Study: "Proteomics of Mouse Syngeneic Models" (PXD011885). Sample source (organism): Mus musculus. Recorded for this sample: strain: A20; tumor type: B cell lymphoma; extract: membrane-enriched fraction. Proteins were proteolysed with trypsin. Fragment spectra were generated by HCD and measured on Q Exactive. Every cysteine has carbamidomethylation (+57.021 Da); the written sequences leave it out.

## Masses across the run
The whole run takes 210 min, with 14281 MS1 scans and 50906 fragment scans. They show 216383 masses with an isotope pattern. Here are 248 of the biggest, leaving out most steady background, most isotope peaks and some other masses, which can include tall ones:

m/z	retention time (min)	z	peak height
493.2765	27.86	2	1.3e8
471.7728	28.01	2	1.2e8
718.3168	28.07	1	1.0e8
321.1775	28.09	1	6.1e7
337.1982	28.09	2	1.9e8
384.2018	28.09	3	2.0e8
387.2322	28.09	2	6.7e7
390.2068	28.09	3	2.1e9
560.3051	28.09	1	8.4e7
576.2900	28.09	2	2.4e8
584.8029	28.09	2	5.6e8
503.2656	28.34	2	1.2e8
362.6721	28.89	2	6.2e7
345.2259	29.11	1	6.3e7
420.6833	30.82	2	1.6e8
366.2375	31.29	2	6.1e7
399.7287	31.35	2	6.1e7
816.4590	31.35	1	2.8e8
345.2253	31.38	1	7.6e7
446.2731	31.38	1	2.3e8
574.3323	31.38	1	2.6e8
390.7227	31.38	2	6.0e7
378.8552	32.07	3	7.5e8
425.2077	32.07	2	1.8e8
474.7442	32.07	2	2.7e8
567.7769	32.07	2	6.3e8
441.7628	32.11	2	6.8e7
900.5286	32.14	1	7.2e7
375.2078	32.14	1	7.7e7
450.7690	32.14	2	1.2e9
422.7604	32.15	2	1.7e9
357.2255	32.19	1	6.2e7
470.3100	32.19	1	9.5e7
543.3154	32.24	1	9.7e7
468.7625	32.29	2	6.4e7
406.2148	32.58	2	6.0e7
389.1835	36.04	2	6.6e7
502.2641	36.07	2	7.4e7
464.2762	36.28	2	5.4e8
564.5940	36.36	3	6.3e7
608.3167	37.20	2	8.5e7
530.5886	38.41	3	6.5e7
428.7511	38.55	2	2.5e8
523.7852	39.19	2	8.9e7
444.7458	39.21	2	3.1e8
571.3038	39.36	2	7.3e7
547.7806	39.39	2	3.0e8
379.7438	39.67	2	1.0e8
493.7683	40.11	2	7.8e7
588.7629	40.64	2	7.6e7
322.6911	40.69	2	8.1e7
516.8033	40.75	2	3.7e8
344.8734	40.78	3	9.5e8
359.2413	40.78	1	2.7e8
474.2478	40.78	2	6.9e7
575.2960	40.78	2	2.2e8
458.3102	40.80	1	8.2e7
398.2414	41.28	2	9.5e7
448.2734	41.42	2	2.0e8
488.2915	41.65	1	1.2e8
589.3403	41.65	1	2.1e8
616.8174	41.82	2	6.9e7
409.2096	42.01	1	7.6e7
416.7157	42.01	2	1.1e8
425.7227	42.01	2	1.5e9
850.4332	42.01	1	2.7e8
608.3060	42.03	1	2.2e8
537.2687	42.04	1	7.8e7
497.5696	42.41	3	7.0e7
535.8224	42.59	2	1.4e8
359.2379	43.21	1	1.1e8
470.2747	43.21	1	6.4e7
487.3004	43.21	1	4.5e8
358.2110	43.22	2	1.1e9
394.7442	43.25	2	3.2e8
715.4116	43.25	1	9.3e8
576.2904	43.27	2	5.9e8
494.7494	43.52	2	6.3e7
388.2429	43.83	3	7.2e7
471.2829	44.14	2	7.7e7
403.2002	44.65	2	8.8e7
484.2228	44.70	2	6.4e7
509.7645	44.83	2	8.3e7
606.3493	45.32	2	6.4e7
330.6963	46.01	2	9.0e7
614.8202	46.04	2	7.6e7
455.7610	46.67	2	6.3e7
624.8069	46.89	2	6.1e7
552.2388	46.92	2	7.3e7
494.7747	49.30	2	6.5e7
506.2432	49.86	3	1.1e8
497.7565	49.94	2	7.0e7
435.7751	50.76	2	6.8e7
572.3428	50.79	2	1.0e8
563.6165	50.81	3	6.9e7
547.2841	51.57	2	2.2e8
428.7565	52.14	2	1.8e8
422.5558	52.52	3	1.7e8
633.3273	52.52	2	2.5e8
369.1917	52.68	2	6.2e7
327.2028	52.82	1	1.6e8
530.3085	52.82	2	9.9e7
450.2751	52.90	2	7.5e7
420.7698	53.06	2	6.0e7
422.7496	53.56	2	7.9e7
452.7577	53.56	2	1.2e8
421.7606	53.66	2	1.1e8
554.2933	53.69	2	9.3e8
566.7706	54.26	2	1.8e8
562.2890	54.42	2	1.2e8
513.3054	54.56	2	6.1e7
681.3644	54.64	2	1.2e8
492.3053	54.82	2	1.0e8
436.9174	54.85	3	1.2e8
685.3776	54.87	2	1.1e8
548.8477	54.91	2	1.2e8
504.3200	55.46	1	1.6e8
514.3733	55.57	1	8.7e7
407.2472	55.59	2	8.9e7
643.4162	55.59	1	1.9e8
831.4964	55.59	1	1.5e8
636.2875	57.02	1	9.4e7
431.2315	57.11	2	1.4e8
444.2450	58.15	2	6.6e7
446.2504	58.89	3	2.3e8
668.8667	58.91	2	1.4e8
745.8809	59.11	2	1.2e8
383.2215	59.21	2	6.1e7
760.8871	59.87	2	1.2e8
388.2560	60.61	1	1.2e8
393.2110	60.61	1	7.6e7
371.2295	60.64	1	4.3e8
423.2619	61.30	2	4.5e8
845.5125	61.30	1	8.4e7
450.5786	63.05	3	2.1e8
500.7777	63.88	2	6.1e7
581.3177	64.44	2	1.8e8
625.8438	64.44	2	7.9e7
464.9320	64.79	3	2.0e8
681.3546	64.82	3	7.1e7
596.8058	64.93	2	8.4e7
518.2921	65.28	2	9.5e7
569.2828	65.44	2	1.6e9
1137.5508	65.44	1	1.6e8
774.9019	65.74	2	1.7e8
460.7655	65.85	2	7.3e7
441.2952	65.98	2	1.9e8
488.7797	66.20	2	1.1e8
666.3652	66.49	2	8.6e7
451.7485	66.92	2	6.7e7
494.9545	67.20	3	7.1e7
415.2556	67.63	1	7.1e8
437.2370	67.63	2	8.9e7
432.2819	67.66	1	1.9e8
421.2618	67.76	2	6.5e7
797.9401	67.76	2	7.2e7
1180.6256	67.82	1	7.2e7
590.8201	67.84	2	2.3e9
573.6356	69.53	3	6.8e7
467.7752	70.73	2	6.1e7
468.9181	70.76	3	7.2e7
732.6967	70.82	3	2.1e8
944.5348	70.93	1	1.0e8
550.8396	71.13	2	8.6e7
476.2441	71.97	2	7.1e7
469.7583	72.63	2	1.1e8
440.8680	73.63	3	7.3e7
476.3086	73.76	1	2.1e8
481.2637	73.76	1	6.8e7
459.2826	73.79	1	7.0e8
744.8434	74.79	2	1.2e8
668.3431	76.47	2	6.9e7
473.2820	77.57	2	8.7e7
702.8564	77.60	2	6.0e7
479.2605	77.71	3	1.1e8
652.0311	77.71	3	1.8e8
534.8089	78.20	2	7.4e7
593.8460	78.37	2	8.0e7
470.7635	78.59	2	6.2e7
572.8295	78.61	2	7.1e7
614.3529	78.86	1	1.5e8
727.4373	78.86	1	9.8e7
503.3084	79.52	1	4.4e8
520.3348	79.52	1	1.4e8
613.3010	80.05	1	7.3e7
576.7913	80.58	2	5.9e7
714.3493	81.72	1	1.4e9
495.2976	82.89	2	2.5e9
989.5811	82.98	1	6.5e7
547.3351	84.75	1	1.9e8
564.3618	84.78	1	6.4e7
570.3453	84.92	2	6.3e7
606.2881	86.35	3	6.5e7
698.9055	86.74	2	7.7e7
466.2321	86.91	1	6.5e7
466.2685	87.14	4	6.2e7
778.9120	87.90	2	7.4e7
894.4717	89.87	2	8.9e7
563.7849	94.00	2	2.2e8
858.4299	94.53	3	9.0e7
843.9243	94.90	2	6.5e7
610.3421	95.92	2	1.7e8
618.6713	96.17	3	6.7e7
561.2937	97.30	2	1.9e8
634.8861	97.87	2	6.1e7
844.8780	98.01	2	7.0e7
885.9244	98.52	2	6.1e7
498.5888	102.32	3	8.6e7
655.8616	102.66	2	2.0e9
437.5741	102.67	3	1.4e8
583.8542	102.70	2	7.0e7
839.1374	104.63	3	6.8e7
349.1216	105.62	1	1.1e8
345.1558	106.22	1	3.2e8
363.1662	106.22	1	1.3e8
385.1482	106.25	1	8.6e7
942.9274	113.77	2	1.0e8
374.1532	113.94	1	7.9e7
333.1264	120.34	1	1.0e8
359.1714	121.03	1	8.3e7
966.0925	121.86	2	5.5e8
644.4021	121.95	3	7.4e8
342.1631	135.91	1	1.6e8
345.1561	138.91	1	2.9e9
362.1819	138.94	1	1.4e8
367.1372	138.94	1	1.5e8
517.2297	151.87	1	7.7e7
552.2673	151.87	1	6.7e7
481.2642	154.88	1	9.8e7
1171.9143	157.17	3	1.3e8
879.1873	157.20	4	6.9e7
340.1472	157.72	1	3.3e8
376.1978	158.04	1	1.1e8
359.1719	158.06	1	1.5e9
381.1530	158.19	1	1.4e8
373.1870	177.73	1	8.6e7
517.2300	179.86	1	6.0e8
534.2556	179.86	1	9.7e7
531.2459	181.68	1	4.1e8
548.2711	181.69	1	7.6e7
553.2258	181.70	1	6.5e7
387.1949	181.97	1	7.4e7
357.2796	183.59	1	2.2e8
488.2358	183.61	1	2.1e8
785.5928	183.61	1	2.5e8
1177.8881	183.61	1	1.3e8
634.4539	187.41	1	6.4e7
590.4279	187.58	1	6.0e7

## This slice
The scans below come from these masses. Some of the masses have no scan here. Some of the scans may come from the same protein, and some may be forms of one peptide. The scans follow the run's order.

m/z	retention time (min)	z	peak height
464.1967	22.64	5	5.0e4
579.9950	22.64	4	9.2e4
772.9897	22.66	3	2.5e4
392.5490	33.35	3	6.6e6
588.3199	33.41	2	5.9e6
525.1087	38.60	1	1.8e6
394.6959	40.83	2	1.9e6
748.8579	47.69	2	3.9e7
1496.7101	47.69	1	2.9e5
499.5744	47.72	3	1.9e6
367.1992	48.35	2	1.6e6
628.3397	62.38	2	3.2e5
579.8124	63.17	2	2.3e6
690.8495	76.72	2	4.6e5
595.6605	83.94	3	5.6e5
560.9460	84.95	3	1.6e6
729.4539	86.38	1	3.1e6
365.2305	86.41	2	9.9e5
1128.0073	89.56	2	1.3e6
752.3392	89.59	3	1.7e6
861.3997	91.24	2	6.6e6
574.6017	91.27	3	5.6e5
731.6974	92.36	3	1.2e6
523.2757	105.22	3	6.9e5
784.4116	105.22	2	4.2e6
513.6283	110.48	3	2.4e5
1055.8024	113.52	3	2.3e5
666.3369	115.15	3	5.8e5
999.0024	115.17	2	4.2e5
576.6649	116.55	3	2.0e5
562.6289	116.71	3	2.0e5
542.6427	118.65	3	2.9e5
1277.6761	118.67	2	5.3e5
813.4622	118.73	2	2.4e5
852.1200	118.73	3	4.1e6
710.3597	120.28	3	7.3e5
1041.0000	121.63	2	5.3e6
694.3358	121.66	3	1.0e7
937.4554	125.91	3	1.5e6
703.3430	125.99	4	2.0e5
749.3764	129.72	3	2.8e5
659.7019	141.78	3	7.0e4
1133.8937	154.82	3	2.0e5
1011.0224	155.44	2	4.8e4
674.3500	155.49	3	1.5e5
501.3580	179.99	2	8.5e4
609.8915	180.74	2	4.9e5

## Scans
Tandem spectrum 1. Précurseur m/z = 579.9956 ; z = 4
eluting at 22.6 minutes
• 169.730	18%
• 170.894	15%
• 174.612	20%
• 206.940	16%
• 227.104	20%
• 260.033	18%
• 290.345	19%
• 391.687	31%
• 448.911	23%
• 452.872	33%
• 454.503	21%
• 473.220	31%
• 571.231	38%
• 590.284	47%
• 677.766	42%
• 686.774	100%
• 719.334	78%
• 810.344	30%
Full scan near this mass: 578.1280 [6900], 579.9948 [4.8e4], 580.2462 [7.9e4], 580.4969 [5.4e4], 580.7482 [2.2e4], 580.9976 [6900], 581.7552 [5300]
Candidate: SREDQGHSEDSGSPEEGDDRK - 0.90
Source protein: Rho GTPase-activating protein 30 (Arhgap30, Q640N3)
Assigned peaks:
686.774: b13²⁺
719.334: y6
590.284: y5
677.766: b13-H2O²⁺
571.231: b10²⁺
473.220: y8²⁺
810.344: b7
227.104: PE internal

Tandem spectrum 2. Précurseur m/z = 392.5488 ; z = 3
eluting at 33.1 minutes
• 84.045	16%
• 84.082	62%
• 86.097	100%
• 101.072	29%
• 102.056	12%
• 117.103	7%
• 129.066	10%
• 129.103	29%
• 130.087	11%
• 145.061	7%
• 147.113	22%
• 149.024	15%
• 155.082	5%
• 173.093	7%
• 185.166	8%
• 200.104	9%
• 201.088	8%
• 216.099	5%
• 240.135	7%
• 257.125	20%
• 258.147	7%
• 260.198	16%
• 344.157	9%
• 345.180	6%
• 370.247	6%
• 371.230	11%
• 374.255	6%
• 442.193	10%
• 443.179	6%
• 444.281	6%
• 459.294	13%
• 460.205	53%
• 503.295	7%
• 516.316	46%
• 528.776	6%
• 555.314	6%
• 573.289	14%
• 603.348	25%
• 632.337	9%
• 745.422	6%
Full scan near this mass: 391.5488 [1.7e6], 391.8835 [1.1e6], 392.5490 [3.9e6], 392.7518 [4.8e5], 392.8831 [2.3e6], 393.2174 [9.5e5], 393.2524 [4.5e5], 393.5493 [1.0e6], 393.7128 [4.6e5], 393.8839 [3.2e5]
Candidate: KESDLSGAQIK - 0.99
Source protein: Lamin-B1 (Lmnb1, P14733)
Assigned peaks:
86.097: immonium L/I
84.082: immonium K-NH3
460.205: b4
516.316: y5
129.103: y1-H2O
101.072: immonium Q
603.348: y6
147.113: y1
257.125: GAQ internal
260.198: y2
84.045: immonium E-H2O
573.289: b5
459.294: y4
102.056: immonium E
371.230: y3-NH3
130.087: y1-NH3
129.066: GA internal
442.193: b4-H2O
344.157: SGAQ internal
200.104: AQ internal
258.147: b2
173.093: b3²⁺
240.135: b2-H2O
145.061: SG internal
443.179: b4-NH3
345.180: b3
370.247: y3-H2O
216.099: SGA internal

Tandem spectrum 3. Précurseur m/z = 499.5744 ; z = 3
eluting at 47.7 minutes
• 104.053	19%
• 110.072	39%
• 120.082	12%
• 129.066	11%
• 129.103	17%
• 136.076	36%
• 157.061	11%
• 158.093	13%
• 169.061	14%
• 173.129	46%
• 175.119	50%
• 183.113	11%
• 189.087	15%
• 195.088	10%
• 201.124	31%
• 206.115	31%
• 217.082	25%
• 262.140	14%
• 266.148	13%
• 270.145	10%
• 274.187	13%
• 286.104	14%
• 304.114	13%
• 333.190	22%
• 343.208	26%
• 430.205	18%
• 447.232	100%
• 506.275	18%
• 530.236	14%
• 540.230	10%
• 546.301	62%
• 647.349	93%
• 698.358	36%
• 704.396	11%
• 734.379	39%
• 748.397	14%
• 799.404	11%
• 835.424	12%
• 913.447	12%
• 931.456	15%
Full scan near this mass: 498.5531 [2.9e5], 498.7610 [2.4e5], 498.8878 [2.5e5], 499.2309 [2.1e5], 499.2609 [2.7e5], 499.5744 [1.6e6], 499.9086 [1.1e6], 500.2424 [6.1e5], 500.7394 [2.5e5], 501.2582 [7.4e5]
Candidate: LSSEMNTSTVNSAR - 0.99
Source protein: Lamin-B1 (Lmnb1, P14733)
Assigned peaks:
447.232: y4
647.349: y6
546.301: y5
175.119: y1
173.129: a2
734.379: y7
201.124: b2
217.082: SE internal
333.190: y3
104.053: immonium M
430.205: y4-NH3
931.456: y9-H2O
189.087: TS internal
286.104: SSE-H2O internal
158.093: y1-NH3
304.114: SSE internal
835.424: y8
183.113: b2-H2O
270.145: b3-H2O

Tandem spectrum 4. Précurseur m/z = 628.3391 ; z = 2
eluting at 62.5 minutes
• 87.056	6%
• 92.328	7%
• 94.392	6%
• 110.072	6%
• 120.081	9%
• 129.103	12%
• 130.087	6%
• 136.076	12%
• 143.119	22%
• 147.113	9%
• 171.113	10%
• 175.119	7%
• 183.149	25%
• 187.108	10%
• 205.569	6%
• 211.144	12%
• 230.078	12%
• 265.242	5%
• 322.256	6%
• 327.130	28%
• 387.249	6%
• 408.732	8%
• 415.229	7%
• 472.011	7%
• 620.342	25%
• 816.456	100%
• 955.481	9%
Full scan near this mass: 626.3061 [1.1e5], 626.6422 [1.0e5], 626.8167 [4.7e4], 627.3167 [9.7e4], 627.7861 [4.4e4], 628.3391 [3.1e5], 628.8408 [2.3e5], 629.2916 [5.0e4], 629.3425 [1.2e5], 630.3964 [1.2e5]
Candidate: NDPLPVSTVGTR - 0.90
Source protein: Integrator complex subunit 13 (IntS13, Q8QZV7)
Assigned peaks:
816.456: y8
327.130: b3
620.342: y6
183.149: PL-CO internal
211.144: PL internal
230.078: b2
187.108: VS internal
408.732: y8²⁺
415.229: y4-NH3
175.119: y1
87.056: a1

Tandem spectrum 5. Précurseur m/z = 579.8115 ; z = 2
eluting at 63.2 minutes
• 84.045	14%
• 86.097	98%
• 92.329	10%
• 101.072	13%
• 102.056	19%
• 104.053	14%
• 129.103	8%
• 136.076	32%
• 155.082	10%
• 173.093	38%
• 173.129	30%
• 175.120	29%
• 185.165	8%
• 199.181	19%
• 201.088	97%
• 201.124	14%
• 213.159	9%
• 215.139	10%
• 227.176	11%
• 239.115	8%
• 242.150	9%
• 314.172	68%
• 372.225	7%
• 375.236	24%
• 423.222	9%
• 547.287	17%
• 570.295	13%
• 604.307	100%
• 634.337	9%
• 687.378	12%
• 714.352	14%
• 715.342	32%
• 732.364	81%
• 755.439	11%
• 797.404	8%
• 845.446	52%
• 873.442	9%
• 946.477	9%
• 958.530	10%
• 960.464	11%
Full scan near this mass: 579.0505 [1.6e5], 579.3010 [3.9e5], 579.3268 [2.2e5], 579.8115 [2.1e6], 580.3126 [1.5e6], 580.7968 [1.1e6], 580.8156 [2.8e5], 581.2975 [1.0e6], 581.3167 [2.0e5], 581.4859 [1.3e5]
Candidate: AELLQGGDSLR - 0.99
Source protein: Vesicle transport protein SEC20 (Bnip1, Q6QD59)
Assigned peaks:
604.307: y6
86.097: immonium L/I
201.088: b2
732.364: y7
314.172: b3
845.446: y8
173.093: a2
715.342: y7-NH3
173.129: SL-CO internal
175.120: y1
375.236: y3
102.056: immonium E
199.181: LL-CO internal
547.287: y5
714.352: y7-H2O
84.045: immonium E-H2O
201.124: SL internal
101.072: immonium Q
227.176: LL internal
958.530: y9
242.150: LQ internal

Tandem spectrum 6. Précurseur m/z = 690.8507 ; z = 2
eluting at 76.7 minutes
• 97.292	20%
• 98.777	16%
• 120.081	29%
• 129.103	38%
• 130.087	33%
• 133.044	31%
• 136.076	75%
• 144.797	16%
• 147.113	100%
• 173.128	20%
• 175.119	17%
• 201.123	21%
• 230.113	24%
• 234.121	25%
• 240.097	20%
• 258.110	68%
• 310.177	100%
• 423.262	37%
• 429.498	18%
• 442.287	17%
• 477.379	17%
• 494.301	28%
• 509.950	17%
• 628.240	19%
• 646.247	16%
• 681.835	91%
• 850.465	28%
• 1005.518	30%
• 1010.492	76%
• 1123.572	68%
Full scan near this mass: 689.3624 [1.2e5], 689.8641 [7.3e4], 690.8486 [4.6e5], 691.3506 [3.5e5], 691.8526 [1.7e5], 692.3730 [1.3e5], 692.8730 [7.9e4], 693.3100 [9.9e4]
Candidate: QELCDQIAIYK - 0.99
Source protein: ATP-dependent RNA helicase DDX24 (Ddx24, Q9ESV0)
Assigned peaks:
310.177: y2
147.113: y1
681.835: precursor-H2O²⁺
1010.492: y8
136.076: immonium Y
258.110: b2
1123.572: y9
129.103: y1-H2O
423.262: y3
130.087: y1-NH3
133.044: immonium C(cam)
494.301: y4
850.465: y7
230.113: a2
240.097: b2-H2O
628.240: b5-H2O
646.247: b5

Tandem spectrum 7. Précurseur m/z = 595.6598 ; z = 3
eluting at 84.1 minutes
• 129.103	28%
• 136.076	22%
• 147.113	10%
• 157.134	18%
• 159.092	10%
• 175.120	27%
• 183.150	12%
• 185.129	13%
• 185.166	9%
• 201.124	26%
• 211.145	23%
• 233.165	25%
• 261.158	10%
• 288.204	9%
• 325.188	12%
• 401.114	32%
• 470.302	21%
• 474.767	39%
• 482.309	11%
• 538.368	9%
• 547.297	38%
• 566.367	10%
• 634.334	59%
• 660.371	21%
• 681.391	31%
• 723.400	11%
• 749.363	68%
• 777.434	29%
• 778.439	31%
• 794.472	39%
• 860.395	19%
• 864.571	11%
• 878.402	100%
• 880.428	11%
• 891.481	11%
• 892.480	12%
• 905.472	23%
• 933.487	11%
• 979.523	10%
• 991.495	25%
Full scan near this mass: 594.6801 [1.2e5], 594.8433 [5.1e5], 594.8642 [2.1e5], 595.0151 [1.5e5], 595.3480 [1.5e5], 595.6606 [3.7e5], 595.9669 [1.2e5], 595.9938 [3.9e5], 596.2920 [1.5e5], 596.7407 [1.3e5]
Candidate: VEKIPGGIIEDSCVLR - 0.99
Source protein: T-complex protein 1 subunit gamma (Cct3, P80318)
Assigned peaks:
878.402: y7
749.363: y6
634.334: y5
794.472: b8
547.297: y4
681.391: b7
175.120: y1
201.124: a2
991.495: y8
211.145: IP internal
470.302: b4
860.395: y7-H2O
183.150: IP-CO internal
325.188: IPGG internal
288.204: y2

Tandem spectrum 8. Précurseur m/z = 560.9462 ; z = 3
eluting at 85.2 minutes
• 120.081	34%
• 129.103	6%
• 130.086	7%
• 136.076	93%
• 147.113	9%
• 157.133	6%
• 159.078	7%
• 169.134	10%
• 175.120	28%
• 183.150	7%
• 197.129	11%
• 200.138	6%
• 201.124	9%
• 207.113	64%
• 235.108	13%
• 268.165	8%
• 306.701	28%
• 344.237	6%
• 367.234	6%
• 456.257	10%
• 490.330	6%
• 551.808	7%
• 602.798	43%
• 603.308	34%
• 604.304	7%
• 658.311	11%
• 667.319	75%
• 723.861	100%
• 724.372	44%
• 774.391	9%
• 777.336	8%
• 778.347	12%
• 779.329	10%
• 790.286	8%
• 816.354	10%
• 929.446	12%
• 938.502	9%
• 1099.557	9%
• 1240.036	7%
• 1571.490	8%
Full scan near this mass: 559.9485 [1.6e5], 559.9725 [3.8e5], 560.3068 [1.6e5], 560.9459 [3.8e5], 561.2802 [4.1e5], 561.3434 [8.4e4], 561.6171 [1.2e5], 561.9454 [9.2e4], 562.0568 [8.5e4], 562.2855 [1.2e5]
Candidate: AYLEGECVEWLRR - 0.90
Source protein: H-2 class I histocompatibility antigen, D-D alpha chain (H2-D1, P01900) (or a close relative)
Assigned peaks:
723.861: y11²⁺
136.076: immonium Y
667.319: y10²⁺
207.113: a2
602.798: y9²⁺
175.120: y1
235.108: b2
658.311: y10-H2O²⁺

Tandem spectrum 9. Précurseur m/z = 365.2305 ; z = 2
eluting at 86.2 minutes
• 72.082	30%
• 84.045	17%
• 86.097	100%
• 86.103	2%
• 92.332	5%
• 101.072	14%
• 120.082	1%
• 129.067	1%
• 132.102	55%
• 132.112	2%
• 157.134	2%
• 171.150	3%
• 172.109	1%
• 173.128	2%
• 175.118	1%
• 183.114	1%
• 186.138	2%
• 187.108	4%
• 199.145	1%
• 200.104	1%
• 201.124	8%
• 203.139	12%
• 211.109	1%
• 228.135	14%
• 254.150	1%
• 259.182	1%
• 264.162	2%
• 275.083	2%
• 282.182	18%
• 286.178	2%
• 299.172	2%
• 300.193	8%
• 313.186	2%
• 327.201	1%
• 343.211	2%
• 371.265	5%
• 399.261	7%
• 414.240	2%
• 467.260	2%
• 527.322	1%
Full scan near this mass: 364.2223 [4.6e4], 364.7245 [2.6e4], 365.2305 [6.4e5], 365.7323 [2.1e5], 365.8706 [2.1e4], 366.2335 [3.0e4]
Candidate: QVIVSAI - 0.90
Source protein: Trans-2,3-enoyl-CoA reductase-like (Tecrl, Q8BFZ1)
Assigned peaks:
86.097: immonium L/I
132.102: y1
72.082: immonium V
282.182: IVS-H2O internal
84.045: immonium Q-NH3
101.072: a1
228.135: b2
203.139: y2
300.193: IVS internal
399.261: VIVS internal
187.108: VS internal
527.322: b5
211.109: b2-NH3

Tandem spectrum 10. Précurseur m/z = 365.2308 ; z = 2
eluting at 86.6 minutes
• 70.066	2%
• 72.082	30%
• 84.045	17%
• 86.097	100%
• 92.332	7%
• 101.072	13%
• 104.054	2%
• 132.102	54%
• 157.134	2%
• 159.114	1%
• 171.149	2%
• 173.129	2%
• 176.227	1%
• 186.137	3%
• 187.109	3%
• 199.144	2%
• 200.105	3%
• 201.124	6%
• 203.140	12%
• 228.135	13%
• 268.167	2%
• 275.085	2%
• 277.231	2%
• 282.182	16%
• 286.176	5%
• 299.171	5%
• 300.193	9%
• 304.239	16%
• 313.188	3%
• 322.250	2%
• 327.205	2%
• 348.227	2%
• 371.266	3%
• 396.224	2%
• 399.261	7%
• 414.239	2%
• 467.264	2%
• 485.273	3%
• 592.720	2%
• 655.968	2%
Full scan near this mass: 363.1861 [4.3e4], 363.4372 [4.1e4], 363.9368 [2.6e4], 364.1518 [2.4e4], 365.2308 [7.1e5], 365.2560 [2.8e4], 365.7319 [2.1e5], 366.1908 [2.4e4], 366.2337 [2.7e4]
Same precursor as scan 9 and at about the same time. Recurring here: scan 9's b2, y1 and y2.
Candidate: QVIVSAI - 0.65; alternatively something unlisted - 0.35
Source protein: Trans-2,3-enoyl-CoA reductase-like (Tecrl, Q8BFZ1), if the peptide is right
Assigned peaks:
86.097: immonium L/I
132.102: y1
72.082: immonium V
84.045: immonium Q-NH3
282.182: IVS-H2O internal
228.135: b2
101.072: a1
203.140: y2
300.193: IVS internal
399.261: VIVS internal
187.109: VS internal
159.114: VS-CO internal

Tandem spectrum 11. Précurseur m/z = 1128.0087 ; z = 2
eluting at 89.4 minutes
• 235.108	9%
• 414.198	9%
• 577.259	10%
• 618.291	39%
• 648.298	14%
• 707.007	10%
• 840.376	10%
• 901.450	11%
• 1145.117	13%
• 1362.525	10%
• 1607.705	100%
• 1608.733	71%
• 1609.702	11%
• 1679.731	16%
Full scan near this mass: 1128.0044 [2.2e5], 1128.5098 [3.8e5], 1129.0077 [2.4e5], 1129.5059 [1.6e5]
Candidate: GGDYALAPGSQSSDMSLPDCKV - 0.60; alternatively something unlisted - 0.40
Source protein: H-2 class I histocompatibility antigen, D-D alpha chain (H2-D1, P01900), if the peptide is right
Assigned peaks:
1607.705: y15
618.291: y5
648.298: b7
577.259: b6
235.108: YA internal

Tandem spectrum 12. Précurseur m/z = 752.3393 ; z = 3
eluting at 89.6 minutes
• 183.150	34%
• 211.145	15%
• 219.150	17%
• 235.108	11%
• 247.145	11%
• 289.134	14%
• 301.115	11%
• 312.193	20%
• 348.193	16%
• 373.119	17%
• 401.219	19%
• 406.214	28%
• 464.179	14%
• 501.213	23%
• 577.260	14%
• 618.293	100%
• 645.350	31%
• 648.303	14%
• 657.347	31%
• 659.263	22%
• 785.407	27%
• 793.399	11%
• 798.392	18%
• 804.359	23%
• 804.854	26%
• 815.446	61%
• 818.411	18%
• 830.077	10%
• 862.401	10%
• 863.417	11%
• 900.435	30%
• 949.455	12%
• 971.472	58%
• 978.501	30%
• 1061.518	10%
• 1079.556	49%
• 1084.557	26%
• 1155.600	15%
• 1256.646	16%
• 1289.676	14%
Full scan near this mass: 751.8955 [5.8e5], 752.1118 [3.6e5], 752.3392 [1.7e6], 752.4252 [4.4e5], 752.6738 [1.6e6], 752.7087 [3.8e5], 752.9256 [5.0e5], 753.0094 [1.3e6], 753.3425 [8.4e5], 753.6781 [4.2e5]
Candidate: GGDYALAPGSQSSDMSLPDCKV - 0.90
Source protein: H-2 class I histocompatibility antigen, D-D alpha chain (H2-D1, P01900)
Assigned peaks:
618.293: y5
406.214: y3
804.854: y15²⁺ iso1
501.213: PDCK internal
804.359: y15²⁺
818.411: y7
373.119: PDC internal
348.193: YAL internal
577.260: b6
648.303: b7
464.179: b5
949.455: y8

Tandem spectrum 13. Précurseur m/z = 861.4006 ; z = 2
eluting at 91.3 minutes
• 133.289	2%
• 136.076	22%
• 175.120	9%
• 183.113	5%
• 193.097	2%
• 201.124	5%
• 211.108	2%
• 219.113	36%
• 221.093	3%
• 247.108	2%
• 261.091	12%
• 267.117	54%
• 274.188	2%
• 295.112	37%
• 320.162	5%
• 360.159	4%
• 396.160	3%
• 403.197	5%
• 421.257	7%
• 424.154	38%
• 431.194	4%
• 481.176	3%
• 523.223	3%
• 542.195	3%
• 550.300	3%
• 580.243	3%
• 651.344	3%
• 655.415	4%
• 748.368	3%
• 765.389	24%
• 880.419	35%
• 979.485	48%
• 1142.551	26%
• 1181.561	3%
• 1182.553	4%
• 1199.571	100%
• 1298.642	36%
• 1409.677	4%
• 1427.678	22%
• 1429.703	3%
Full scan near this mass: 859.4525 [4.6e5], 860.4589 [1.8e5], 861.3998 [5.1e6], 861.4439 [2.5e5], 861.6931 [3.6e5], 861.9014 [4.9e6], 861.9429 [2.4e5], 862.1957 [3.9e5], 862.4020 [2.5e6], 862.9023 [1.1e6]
Candidate: YMEVGYVDNTEFVR - 0.99
Source protein: H-2 class I histocompatibility antigen, D-D alpha chain (H2-D1, P01900)
Assigned peaks:
1199.571: y10
267.117: a2
979.485: y8
424.154: b3
295.112: b2
1298.642: y11
880.419: y7
1142.551: y9
765.389: y6
1427.678: y12
136.076: immonium Y
261.091: ME internal
175.120: y1
421.257: y3
320.162: VGY internal
1409.677: y12-H2O
360.159: MEV internal
1182.553: y10-NH3
651.344: y5
550.300: y4
523.223: b4
396.160: a3
1181.561: y10-H2O
580.243: b5
748.368: y6-NH3
221.093: GY internal
193.097: GY-CO internal
274.188: y2

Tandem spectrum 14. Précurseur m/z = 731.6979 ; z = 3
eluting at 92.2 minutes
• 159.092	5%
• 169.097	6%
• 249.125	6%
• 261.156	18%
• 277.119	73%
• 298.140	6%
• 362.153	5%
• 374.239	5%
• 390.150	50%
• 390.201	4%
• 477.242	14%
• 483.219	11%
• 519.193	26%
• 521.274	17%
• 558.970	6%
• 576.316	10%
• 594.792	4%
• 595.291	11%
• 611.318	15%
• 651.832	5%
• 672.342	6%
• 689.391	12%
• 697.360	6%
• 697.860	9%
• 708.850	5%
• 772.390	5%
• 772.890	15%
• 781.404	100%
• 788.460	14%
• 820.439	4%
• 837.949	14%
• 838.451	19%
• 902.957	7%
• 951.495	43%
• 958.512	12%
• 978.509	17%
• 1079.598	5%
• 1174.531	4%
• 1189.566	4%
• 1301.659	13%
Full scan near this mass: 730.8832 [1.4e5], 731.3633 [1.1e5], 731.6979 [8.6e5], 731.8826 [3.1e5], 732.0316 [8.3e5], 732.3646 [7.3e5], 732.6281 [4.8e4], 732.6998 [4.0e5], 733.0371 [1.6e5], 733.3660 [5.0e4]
Candidate: none found

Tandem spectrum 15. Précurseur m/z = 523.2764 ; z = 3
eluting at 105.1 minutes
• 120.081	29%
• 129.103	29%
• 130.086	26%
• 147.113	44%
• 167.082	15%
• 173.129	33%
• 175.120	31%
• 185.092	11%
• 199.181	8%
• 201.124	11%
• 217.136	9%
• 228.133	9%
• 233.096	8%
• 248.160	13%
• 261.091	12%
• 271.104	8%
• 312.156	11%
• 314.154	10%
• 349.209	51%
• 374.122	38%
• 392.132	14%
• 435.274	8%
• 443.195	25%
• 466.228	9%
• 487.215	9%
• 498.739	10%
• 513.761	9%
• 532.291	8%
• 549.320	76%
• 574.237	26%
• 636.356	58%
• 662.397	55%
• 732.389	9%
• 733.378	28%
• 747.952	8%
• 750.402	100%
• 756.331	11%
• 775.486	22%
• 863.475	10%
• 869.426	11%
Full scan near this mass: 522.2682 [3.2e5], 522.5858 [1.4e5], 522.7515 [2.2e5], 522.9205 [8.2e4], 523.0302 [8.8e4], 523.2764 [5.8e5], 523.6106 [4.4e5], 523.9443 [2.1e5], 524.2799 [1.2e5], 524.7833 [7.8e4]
Candidate: EMMLSIINSSITTK - 0.99
Source protein: T-complex protein 1 subunit gamma (Cct3, P80318)
Assigned peaks:
750.402: y7
549.320: y5
636.356: y6
349.209: y3
147.113: y1
374.122: b3-H2O
173.129: LS-CO internal
129.103: y1-H2O
733.378: y7-NH3
130.086: y1-NH3
574.237: b5-H2O
392.132: b3
248.160: y2
261.091: b2
201.124: LS internal
732.389: y7-H2O
228.133: IN internal
233.096: a2

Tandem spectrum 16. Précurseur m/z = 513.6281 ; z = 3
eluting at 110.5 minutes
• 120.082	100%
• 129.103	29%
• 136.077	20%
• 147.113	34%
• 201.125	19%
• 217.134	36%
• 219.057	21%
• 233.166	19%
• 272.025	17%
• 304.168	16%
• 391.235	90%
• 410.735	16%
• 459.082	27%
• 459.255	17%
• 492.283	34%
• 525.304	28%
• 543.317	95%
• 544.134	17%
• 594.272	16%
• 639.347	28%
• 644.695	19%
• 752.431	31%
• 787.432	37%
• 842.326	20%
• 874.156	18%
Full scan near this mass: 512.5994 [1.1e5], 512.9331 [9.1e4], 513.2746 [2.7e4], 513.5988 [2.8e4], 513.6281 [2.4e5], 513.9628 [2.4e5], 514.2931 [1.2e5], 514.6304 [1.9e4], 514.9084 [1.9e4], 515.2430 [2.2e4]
Candidate: KEATLPFLFTPFK - 0.99
Source protein: GPI ethanolamine phosphate transferase 1 (Pign, Q9R1S3)
Assigned peaks:
120.082: immonium F
543.317: b5
391.235: y3
787.432: b7
147.113: y1
492.283: y4
752.431: y6
129.103: y1-H2O
639.347: y5
525.304: b5-H2O

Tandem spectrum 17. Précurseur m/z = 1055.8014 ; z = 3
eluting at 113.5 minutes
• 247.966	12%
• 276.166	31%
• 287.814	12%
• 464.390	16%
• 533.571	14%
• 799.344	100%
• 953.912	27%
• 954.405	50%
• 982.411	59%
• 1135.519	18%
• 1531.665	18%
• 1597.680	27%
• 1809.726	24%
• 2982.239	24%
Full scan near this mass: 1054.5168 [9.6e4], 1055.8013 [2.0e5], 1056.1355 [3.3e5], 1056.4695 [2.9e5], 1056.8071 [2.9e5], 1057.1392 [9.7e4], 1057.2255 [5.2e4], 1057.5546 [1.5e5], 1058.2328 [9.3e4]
Candidate: GWSGNTWGGVSIGPPDPGPNGETYEDFDTR - 0.60; alternatively something unlisted - 0.40
Source protein: Small ribosomal subunit protein uS5m (Mrps5, Q99N87), if the peptide is right
Assigned peaks:
799.344: y14²⁺
982.411: y18²⁺
276.166: y2
1597.680: y14
953.912: y17²⁺

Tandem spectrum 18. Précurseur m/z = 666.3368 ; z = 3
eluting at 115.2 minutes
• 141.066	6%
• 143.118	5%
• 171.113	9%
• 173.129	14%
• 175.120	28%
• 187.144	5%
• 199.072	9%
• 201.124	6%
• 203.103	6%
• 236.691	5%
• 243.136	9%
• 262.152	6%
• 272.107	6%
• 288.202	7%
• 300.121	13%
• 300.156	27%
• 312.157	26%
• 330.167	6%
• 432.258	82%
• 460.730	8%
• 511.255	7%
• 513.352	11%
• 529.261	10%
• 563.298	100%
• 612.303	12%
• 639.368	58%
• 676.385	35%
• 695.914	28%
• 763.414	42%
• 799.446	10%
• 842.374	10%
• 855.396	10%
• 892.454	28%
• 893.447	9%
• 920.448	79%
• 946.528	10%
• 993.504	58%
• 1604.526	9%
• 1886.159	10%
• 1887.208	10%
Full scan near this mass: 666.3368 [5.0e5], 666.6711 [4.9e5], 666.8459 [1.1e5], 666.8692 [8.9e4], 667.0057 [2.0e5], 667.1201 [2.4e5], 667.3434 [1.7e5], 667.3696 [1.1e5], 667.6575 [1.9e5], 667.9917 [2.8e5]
Candidate: ESLAQTSSSITESLMGISR - 0.99
Source protein: Vesicle transport protein SEC20 (Bnip1, Q6QD59)
Assigned peaks:
563.298: y5
432.258: y4
993.504: y9
763.414: y7
676.385: y6
892.454: y8
175.120: y1
312.157: b3-H2O
173.129: SL-CO internal
612.303: b6-H2O
529.261: b5
171.113: GI internal
199.072: b2-H2O
511.255: b5-H2O
201.124: SL internal
330.167: b3
262.152: y2
143.118: GI-CO internal

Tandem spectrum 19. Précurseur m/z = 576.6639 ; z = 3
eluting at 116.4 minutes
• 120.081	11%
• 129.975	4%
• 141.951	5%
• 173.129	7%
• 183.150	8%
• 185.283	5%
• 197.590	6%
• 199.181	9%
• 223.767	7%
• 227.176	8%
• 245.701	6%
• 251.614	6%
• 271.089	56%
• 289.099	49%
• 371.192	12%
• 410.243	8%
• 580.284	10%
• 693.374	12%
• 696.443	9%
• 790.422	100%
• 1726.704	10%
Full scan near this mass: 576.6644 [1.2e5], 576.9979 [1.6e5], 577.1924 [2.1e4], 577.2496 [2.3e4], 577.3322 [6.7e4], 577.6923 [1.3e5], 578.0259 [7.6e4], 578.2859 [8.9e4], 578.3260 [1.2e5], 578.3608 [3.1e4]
Candidate: ILEVLQELPIQNYR - 0.90
Source protein: Rho GTPase-activating protein 30 (Arhgap30, Q640N3)
Assigned peaks:
790.422: y6
371.192: LQE internal
693.374: y5
580.284: y4
199.181: a2
227.176: b2

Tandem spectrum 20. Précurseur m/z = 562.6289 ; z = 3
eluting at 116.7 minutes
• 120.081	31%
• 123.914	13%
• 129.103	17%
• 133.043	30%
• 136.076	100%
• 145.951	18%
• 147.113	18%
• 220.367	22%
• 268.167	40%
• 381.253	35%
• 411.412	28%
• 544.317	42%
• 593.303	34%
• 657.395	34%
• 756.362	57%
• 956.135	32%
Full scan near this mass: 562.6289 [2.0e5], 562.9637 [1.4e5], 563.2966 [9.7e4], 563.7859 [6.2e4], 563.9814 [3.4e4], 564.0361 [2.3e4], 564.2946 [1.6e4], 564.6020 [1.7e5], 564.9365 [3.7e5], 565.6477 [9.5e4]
Candidate: IPAVLYLCYTDVMK - 0.90
Source protein: Proteasome assembly chaperone 1 (Psmg1, Q9JK23)
Assigned peaks:
136.076: immonium Y
756.362: y6
544.317: PAVLY internal
268.167: PAV internal
381.253: b4
593.303: y5
657.395: b6
133.043: immonium C(cam)
147.113: y1
129.103: y1-H2O

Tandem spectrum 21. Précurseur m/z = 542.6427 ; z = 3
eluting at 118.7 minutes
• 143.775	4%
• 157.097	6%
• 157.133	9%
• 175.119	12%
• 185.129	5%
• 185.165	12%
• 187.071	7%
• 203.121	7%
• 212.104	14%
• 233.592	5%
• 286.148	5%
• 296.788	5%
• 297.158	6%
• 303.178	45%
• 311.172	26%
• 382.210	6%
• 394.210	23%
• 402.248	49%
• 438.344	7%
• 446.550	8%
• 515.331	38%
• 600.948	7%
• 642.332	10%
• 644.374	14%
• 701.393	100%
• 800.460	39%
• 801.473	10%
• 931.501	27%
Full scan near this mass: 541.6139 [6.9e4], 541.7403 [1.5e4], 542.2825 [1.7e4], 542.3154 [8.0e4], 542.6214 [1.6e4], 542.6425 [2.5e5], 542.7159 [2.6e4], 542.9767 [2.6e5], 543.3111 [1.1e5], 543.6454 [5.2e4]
Candidate: IAPNVTVMVGELVGAR - 0.99
Source protein: Nucleolar protein 58 (Nop58, Q6DFW4)
Assigned peaks:
701.393: y7
402.248: y4
303.178: y3
800.460: y8
515.331: y5
931.501: y9
311.172: PNV internal
212.104: PN internal
644.374: y6
175.119: y1
642.332: PNVTVM internal
157.133: a2
187.071: GE internal
382.210: APNV internal
157.097: VG internal
185.129: b2
286.148: y3-NH3

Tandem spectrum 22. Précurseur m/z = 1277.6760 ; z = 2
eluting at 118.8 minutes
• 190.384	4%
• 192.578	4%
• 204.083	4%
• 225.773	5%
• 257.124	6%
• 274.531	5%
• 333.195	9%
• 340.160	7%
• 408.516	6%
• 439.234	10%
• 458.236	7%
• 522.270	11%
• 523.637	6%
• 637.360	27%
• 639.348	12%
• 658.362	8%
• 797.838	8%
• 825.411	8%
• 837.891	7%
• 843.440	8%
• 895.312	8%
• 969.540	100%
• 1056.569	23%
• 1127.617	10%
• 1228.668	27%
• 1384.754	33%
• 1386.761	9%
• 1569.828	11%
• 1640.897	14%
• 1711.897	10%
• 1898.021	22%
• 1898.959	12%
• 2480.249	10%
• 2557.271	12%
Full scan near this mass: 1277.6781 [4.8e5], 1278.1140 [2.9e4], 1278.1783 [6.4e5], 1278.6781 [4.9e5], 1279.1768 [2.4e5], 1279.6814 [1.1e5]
Candidate: AGQTVTVWAANAGVTASPPTDLIWK - 0.90
Source protein: Lamin-B1 (Lmnb1, P14733)
Assigned peaks:
969.540: y8
1384.754: y13
1228.668: y11
637.360: PPTDLI internal
1056.569: y9
639.348: b7-H2O
1569.828: y15
1127.617: y10
1711.897: y17
439.234: b5-H2O
333.195: y2
843.440: b8
825.411: b8-H2O
340.160: b4-H2O
257.124: b3

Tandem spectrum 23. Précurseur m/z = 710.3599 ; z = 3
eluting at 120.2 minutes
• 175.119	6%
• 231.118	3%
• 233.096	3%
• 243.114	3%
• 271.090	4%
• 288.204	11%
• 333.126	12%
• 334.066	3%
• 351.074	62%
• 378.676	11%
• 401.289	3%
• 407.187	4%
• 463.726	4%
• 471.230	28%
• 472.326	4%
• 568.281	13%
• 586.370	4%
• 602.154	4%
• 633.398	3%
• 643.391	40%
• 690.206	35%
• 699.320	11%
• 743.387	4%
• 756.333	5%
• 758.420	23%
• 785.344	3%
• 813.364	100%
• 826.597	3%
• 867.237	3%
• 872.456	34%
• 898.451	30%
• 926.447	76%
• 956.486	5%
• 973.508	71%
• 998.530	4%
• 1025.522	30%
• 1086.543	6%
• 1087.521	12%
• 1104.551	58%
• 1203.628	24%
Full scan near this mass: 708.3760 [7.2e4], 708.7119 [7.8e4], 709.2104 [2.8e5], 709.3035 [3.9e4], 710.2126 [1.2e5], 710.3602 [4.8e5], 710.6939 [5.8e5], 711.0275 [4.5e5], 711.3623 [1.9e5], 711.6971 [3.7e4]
Candidate: M[+15.9949]LLD[-18.0106]PMGGIVMTNDGNAILR - 0.80; alternatively something unlisted - 0.20
Source protein: T-complex protein 1 subunit gamma (Cct3, P80318), if the peptide is right
Assigned peaks:
813.364: b8
926.447: b9
973.508: y9
1104.551: y10
643.391: y6
872.456: y8
898.451: a9
1025.522: b10
471.230: b4
1203.628: y11
758.420: y7
568.281: b5
1087.521: y10-NH3
699.320: b6
288.204: y2
175.119: y1
1086.543: y10-H2O
956.486: y9-NH3
756.333: b7
586.370: y5
472.326: y4
401.289: y3
231.118: VM internal
233.096: MT internal
243.114: b2-H2O

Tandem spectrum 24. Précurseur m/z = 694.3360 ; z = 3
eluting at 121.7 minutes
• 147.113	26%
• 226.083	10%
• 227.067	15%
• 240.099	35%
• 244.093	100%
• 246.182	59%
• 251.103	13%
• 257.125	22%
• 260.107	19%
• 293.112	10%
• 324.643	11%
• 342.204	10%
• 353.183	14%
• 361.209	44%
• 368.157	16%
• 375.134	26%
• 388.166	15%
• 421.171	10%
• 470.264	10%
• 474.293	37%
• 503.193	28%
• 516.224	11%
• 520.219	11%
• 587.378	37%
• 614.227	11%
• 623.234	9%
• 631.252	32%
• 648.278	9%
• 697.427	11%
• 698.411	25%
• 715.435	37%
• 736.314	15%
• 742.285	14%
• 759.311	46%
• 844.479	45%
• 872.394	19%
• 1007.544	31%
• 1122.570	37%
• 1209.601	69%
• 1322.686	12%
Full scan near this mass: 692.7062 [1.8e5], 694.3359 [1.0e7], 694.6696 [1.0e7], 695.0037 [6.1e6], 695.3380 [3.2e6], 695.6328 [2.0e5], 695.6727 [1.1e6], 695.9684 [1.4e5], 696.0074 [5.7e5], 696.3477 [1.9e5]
Candidate: DQMQQQLSDYEQLLDVK - 0.99
Source protein: Lamin-B1 (Lmnb1, P14733)
Assigned peaks:
244.093: b2
1209.601: y10
246.182: y2
759.311: b6
844.479: y7
361.209: y3
1122.570: y9
474.293: y4
587.378: y5
715.435: y6
631.252: b5
1007.544: y8
503.193: b4
147.113: y1
375.134: b3
698.411: y6-NH3
257.125: QQ internal
260.107: QM internal
872.394: b7
227.067: b2-NH3
388.166: QMQ internal
742.285: b6-NH3
1322.686: y11
697.427: y6-H2O
614.227: b5-NH3
516.224: QMQQ internal
342.204: LLD internal
293.112: YE internal
421.171: YEQ internal
470.264: QLLD internal
226.083: b2-H2O

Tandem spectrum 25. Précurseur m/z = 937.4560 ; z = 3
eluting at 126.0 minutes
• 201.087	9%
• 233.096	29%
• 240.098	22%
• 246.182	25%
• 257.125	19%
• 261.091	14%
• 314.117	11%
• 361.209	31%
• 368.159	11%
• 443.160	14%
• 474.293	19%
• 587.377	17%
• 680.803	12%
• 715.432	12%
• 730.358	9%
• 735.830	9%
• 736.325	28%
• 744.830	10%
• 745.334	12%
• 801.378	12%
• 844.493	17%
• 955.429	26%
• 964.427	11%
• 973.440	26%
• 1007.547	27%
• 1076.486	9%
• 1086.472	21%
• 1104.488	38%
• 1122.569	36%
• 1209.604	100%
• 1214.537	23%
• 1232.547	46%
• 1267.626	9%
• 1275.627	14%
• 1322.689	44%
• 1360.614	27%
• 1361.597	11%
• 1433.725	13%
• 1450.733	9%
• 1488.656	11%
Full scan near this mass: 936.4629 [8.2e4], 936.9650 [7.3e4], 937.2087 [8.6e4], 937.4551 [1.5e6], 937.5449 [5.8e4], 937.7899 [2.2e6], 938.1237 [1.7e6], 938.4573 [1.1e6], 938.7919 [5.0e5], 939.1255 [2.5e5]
Relative to scan 24, the neutral mass is about 729.36 Da heavier. The peaks in common include scan 24's y4, y5, y6, y7, y8, y9, y10 and y11. Shifted by that mass: that scan's b2 to 973.440 (b8 here), b3 to 1104.488 (b9 here), b4 to 1232.547 (b10 here), b5 to 1360.614 (b11 here), b6 to 1488.656 (b12 here).
Candidate: EMAEIRDQMQQQLSDYEQLLDVK - 0.99
Source protein: Lamin-B1 (Lmnb1, P14733)
Assigned peaks:
1209.604: y10
1232.547: b10
1322.689: y11
1104.488: b9
1122.569: y9
361.209: y3
233.096: a2
736.325: b12-NH3²⁺
1007.547: y8
1360.614: b11
973.440: b8
955.429: b8-H2O
246.182: y2
1214.537: b10-H2O
1086.472: b9-H2O
257.125: QQ internal
474.293: y4
844.493: y7
587.377: y5
261.091: b2
1275.627: y21²⁺
443.160: b4-H2O
1433.725: y12-NH3
715.432: y6
801.378: b13²⁺
680.803: b11²⁺
745.334: b12²⁺ iso1
1488.656: b12
314.117: b3-H2O
744.830: b12²⁺
1450.733: y12
730.358: b6
1076.486: a9
735.830: b12-H2O²⁺
201.087: AE internal

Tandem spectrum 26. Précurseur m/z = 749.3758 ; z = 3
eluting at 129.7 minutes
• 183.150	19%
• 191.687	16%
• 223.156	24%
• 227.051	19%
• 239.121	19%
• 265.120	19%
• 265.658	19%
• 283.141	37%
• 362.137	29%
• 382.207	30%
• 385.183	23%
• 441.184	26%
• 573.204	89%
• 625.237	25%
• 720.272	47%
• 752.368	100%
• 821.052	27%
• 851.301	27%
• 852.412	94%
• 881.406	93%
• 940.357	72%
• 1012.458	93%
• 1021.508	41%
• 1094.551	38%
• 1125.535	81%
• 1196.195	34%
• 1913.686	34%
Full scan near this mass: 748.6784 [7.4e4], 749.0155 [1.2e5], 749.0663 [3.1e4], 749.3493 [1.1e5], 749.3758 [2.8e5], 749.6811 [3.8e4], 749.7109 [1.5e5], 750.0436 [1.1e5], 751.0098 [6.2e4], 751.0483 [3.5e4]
Candidate: EYSLFPGQVVIMEGFNTTGR via the M+1 peak - 0.90
Source protein: DNA polymerase alpha subunit B (Pola2, P33611)
Assigned peaks:
752.368: y7
1012.458: y9
881.406: y8
1125.535: y10
1021.508: b9
283.141: PGQ internal
382.207: PGQV internal
362.137: b3-H2O
265.120: a2

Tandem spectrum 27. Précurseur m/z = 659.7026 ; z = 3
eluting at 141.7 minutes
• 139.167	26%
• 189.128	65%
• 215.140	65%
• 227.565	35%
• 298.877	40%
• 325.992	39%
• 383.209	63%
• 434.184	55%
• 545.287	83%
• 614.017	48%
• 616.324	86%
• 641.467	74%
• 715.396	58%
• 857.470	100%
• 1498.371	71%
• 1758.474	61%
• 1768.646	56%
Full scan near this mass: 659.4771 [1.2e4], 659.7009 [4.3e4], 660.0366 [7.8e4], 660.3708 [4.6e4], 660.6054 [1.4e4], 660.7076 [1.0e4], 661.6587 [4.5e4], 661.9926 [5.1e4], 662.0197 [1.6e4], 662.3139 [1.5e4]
Candidate: ELPSAPAVELLAAVAPCLR - 0.60; alternatively something unlisted - 0.40
Source protein: tRNA (guanosine(18)-2'-O)-methyltransferase TARBP1 (Tarbp1, E9Q368), if the peptide is right
Assigned peaks:
857.470: y8
616.324: y5
545.287: y4
215.140: a2
715.396: y6

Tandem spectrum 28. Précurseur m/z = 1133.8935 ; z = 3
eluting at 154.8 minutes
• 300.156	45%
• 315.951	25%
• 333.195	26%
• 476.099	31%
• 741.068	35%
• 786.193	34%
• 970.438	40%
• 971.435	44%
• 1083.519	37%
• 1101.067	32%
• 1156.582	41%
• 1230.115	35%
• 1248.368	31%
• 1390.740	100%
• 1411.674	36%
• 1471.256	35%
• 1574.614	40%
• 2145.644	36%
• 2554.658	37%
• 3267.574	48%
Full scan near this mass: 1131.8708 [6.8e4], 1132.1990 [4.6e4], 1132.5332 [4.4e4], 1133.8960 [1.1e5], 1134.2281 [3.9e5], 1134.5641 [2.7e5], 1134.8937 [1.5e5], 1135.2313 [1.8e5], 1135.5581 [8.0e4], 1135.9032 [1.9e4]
Candidate: DALCCPLLEQPNIVHDLSAAVLSYCQVWK - 0.60; alternatively something unlisted - 0.40
Source protein: Proteasome assembly chaperone 1 (Psmg1, Q9JK23), if the peptide is right
Assigned peaks:
1390.740: y24²⁺
3267.574: y28-NH3
300.156: b3
971.435: y7 iso1
970.438: y7
1083.519: y8
1411.674: b25-H2O²⁺
333.195: y2

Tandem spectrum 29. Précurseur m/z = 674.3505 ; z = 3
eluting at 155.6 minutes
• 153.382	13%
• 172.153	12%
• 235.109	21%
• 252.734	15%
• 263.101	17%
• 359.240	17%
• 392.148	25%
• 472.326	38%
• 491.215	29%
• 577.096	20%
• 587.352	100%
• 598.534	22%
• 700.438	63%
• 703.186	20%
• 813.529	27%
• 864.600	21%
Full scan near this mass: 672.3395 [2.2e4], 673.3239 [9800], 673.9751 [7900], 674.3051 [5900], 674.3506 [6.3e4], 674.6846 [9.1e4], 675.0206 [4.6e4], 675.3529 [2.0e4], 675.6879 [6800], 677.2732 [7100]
Candidate: FDEVVSLCEELIDLALR - 0.99
Source protein: GPI ethanolamine phosphate transferase 1 (Pign, Q9R1S3)
Assigned peaks:
587.352: y5
700.438: y6
472.326: y4
491.215: b4
813.529: y7
392.148: b3
235.109: a2
263.101: b2
359.240: y3

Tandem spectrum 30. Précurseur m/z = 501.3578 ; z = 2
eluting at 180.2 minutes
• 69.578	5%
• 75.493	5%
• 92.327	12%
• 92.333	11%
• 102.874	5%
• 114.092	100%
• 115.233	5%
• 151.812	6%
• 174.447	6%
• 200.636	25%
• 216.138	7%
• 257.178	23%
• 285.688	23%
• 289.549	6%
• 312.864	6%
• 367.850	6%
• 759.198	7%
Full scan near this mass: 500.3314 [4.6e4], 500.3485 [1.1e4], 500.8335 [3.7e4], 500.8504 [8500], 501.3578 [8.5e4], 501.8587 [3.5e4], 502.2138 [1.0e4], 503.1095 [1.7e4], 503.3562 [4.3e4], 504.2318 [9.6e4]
Candidate: unknown

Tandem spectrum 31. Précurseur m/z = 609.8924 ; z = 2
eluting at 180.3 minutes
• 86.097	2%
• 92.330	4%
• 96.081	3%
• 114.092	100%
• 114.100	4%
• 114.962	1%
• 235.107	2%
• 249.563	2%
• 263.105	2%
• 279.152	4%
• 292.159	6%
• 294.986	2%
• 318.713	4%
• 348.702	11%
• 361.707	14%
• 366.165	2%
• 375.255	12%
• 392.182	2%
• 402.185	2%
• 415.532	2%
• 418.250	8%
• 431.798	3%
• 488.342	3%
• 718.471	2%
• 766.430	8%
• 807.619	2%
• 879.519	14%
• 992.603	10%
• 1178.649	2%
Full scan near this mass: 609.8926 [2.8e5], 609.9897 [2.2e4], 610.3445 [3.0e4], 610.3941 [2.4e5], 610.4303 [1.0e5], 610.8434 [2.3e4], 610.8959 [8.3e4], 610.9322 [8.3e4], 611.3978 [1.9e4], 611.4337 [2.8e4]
Candidate: not identified

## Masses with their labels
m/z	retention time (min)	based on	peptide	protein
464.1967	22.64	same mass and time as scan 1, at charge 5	SREDQGHSEDSGSPEEGDDRK	Arhgap30
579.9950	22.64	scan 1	SREDQGHSEDSGSPEEGDDRK	Arhgap30
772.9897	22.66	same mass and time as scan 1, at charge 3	SREDQGHSEDSGSPEEGDDRK	Arhgap30
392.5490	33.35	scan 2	KESDLSGAQIK	Lmnb1
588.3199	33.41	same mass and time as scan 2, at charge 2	KESDLSGAQIK	Lmnb1
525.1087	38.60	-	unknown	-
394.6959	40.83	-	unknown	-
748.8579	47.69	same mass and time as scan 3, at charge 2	LSSEMNTSTVNSAR	Lmnb1
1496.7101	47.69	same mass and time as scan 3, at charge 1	LSSEMNTSTVNSAR	Lmnb1
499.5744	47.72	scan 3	LSSEMNTSTVNSAR	Lmnb1
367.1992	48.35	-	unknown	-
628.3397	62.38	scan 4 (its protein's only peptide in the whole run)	NDPLPVSTVGTR	IntS13 (rests on one peptide)
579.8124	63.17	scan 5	AELLQGGDSLR	Bnip1
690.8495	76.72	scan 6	QELCDQIAIYK	Ddx24
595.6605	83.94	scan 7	VEKIPGGIIEDSCVLR	Cct3
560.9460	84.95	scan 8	AYLEGECVEWLRR	H2-D1 (or a close relative)
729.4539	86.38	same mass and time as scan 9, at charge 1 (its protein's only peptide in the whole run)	QVIVSAI	Tecrl (rests on one peptide)
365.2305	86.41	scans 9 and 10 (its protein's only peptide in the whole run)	QVIVSAI	Tecrl (rests on one peptide)
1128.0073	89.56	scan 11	GGDYALAPGSQSSDMSLPDCKV (uncertain)	H2-D1, if the peptide is right
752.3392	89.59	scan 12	GGDYALAPGSQSSDMSLPDCKV	H2-D1
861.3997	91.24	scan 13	YMEVGYVDNTEFVR	H2-D1
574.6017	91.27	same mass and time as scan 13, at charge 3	YMEVGYVDNTEFVR	H2-D1
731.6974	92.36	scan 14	unknown	-
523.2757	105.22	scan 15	EMMLSIINSSITTK	Cct3
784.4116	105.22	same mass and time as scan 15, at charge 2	EMMLSIINSSITTK	Cct3
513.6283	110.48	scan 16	KEATLPFLFTPFK	Pign
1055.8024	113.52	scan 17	GWSGNTWGGVSIGPPDPGPNGETYEDFDTR (uncertain)	Mrps5, if the peptide is right
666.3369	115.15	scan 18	ESLAQTSSSITESLMGISR	Bnip1
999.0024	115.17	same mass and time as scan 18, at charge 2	ESLAQTSSSITESLMGISR	Bnip1
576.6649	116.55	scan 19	ILEVLQELPIQNYR	Arhgap30
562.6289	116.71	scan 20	IPAVLYLCYTDVMK	Psmg1
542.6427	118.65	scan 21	IAPNVTVMVGELVGAR	Nop58
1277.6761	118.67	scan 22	AGQTVTVWAANAGVTASPPTDLIWK	Lmnb1
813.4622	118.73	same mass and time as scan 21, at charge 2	IAPNVTVMVGELVGAR	Nop58
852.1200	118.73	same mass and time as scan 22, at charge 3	AGQTVTVWAANAGVTASPPTDLIWK	Lmnb1
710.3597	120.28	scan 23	M[+15.9949]LLD[-18.0106]PMGGIVMTNDGNAILR (uncertain)	Cct3, if the peptide is right
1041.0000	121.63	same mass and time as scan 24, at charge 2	DQMQQQLSDYEQLLDVK	Lmnb1
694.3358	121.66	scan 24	DQMQQQLSDYEQLLDVK	Lmnb1
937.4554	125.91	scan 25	EMAEIRDQMQQQLSDYEQLLDVK	Lmnb1
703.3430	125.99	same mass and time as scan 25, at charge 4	EMAEIRDQMQQQLSDYEQLLDVK	Lmnb1
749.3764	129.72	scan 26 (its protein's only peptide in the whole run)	EYSLFPGQVVIMEGFNTTGR via the M+1 peak	Pola2 (rests on one peptide)
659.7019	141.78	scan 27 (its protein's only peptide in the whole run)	ELPSAPAVELLAAVAPCLR (uncertain)	Tarbp1, if the peptide is right (rests on one peptide)
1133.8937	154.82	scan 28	DALCCPLLEQPNIVHDLSAAVLSYCQVWK (uncertain)	Psmg1, if the peptide is right
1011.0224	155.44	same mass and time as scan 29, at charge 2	FDEVVSLCEELIDLALR	Pign
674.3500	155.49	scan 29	FDEVVSLCEELIDLALR	Pign
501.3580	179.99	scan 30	unknown	-
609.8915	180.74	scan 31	unknown	-

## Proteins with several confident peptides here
- Scans 1 and 19: 2 peptides of Rho GTPase-activating protein 30 (Arhgap30, Q640N3). These scans cover residues 130-143 and 812-832 of its 1101 residues.
- Scans 2, 3, 22, 24 and 25: 5 peptides of Lamin-B1 (Lmnb1, P14733). These scans cover residues 125-135, 278-291, 346-368 and 493-517 of its 588 residues.
- Scans 5 and 18: 2 peptides of Vesicle transport protein SEC20 (Bnip1, Q6QD59). These scans cover residues 112-122 and 129-147 of its 228 residues.
- Scans 7 and 15: 2 peptides of T-complex protein 1 subunit gamma (Cct3, P80318). These scans cover residues 150-163 and 201-216 of its 545 residues. Scan 23 may belong here too.
- Scans 8, 12 and 13: 3 peptides of H-2 class I histocompatibility antigen, D-D alpha chain (H2-D1, P01900). These scans cover residues 46-59, 182-194 and 344-365 of its 365 residues. 1 of the peptides could also come from a close relative. Scan 11 may belong here too.
- Scans 16 and 29: 2 peptides of GPI ethanolamine phosphate transferase 1 (Pign, Q9R1S3). These scans cover residues 379-391 and 414-430 of its 931 residues.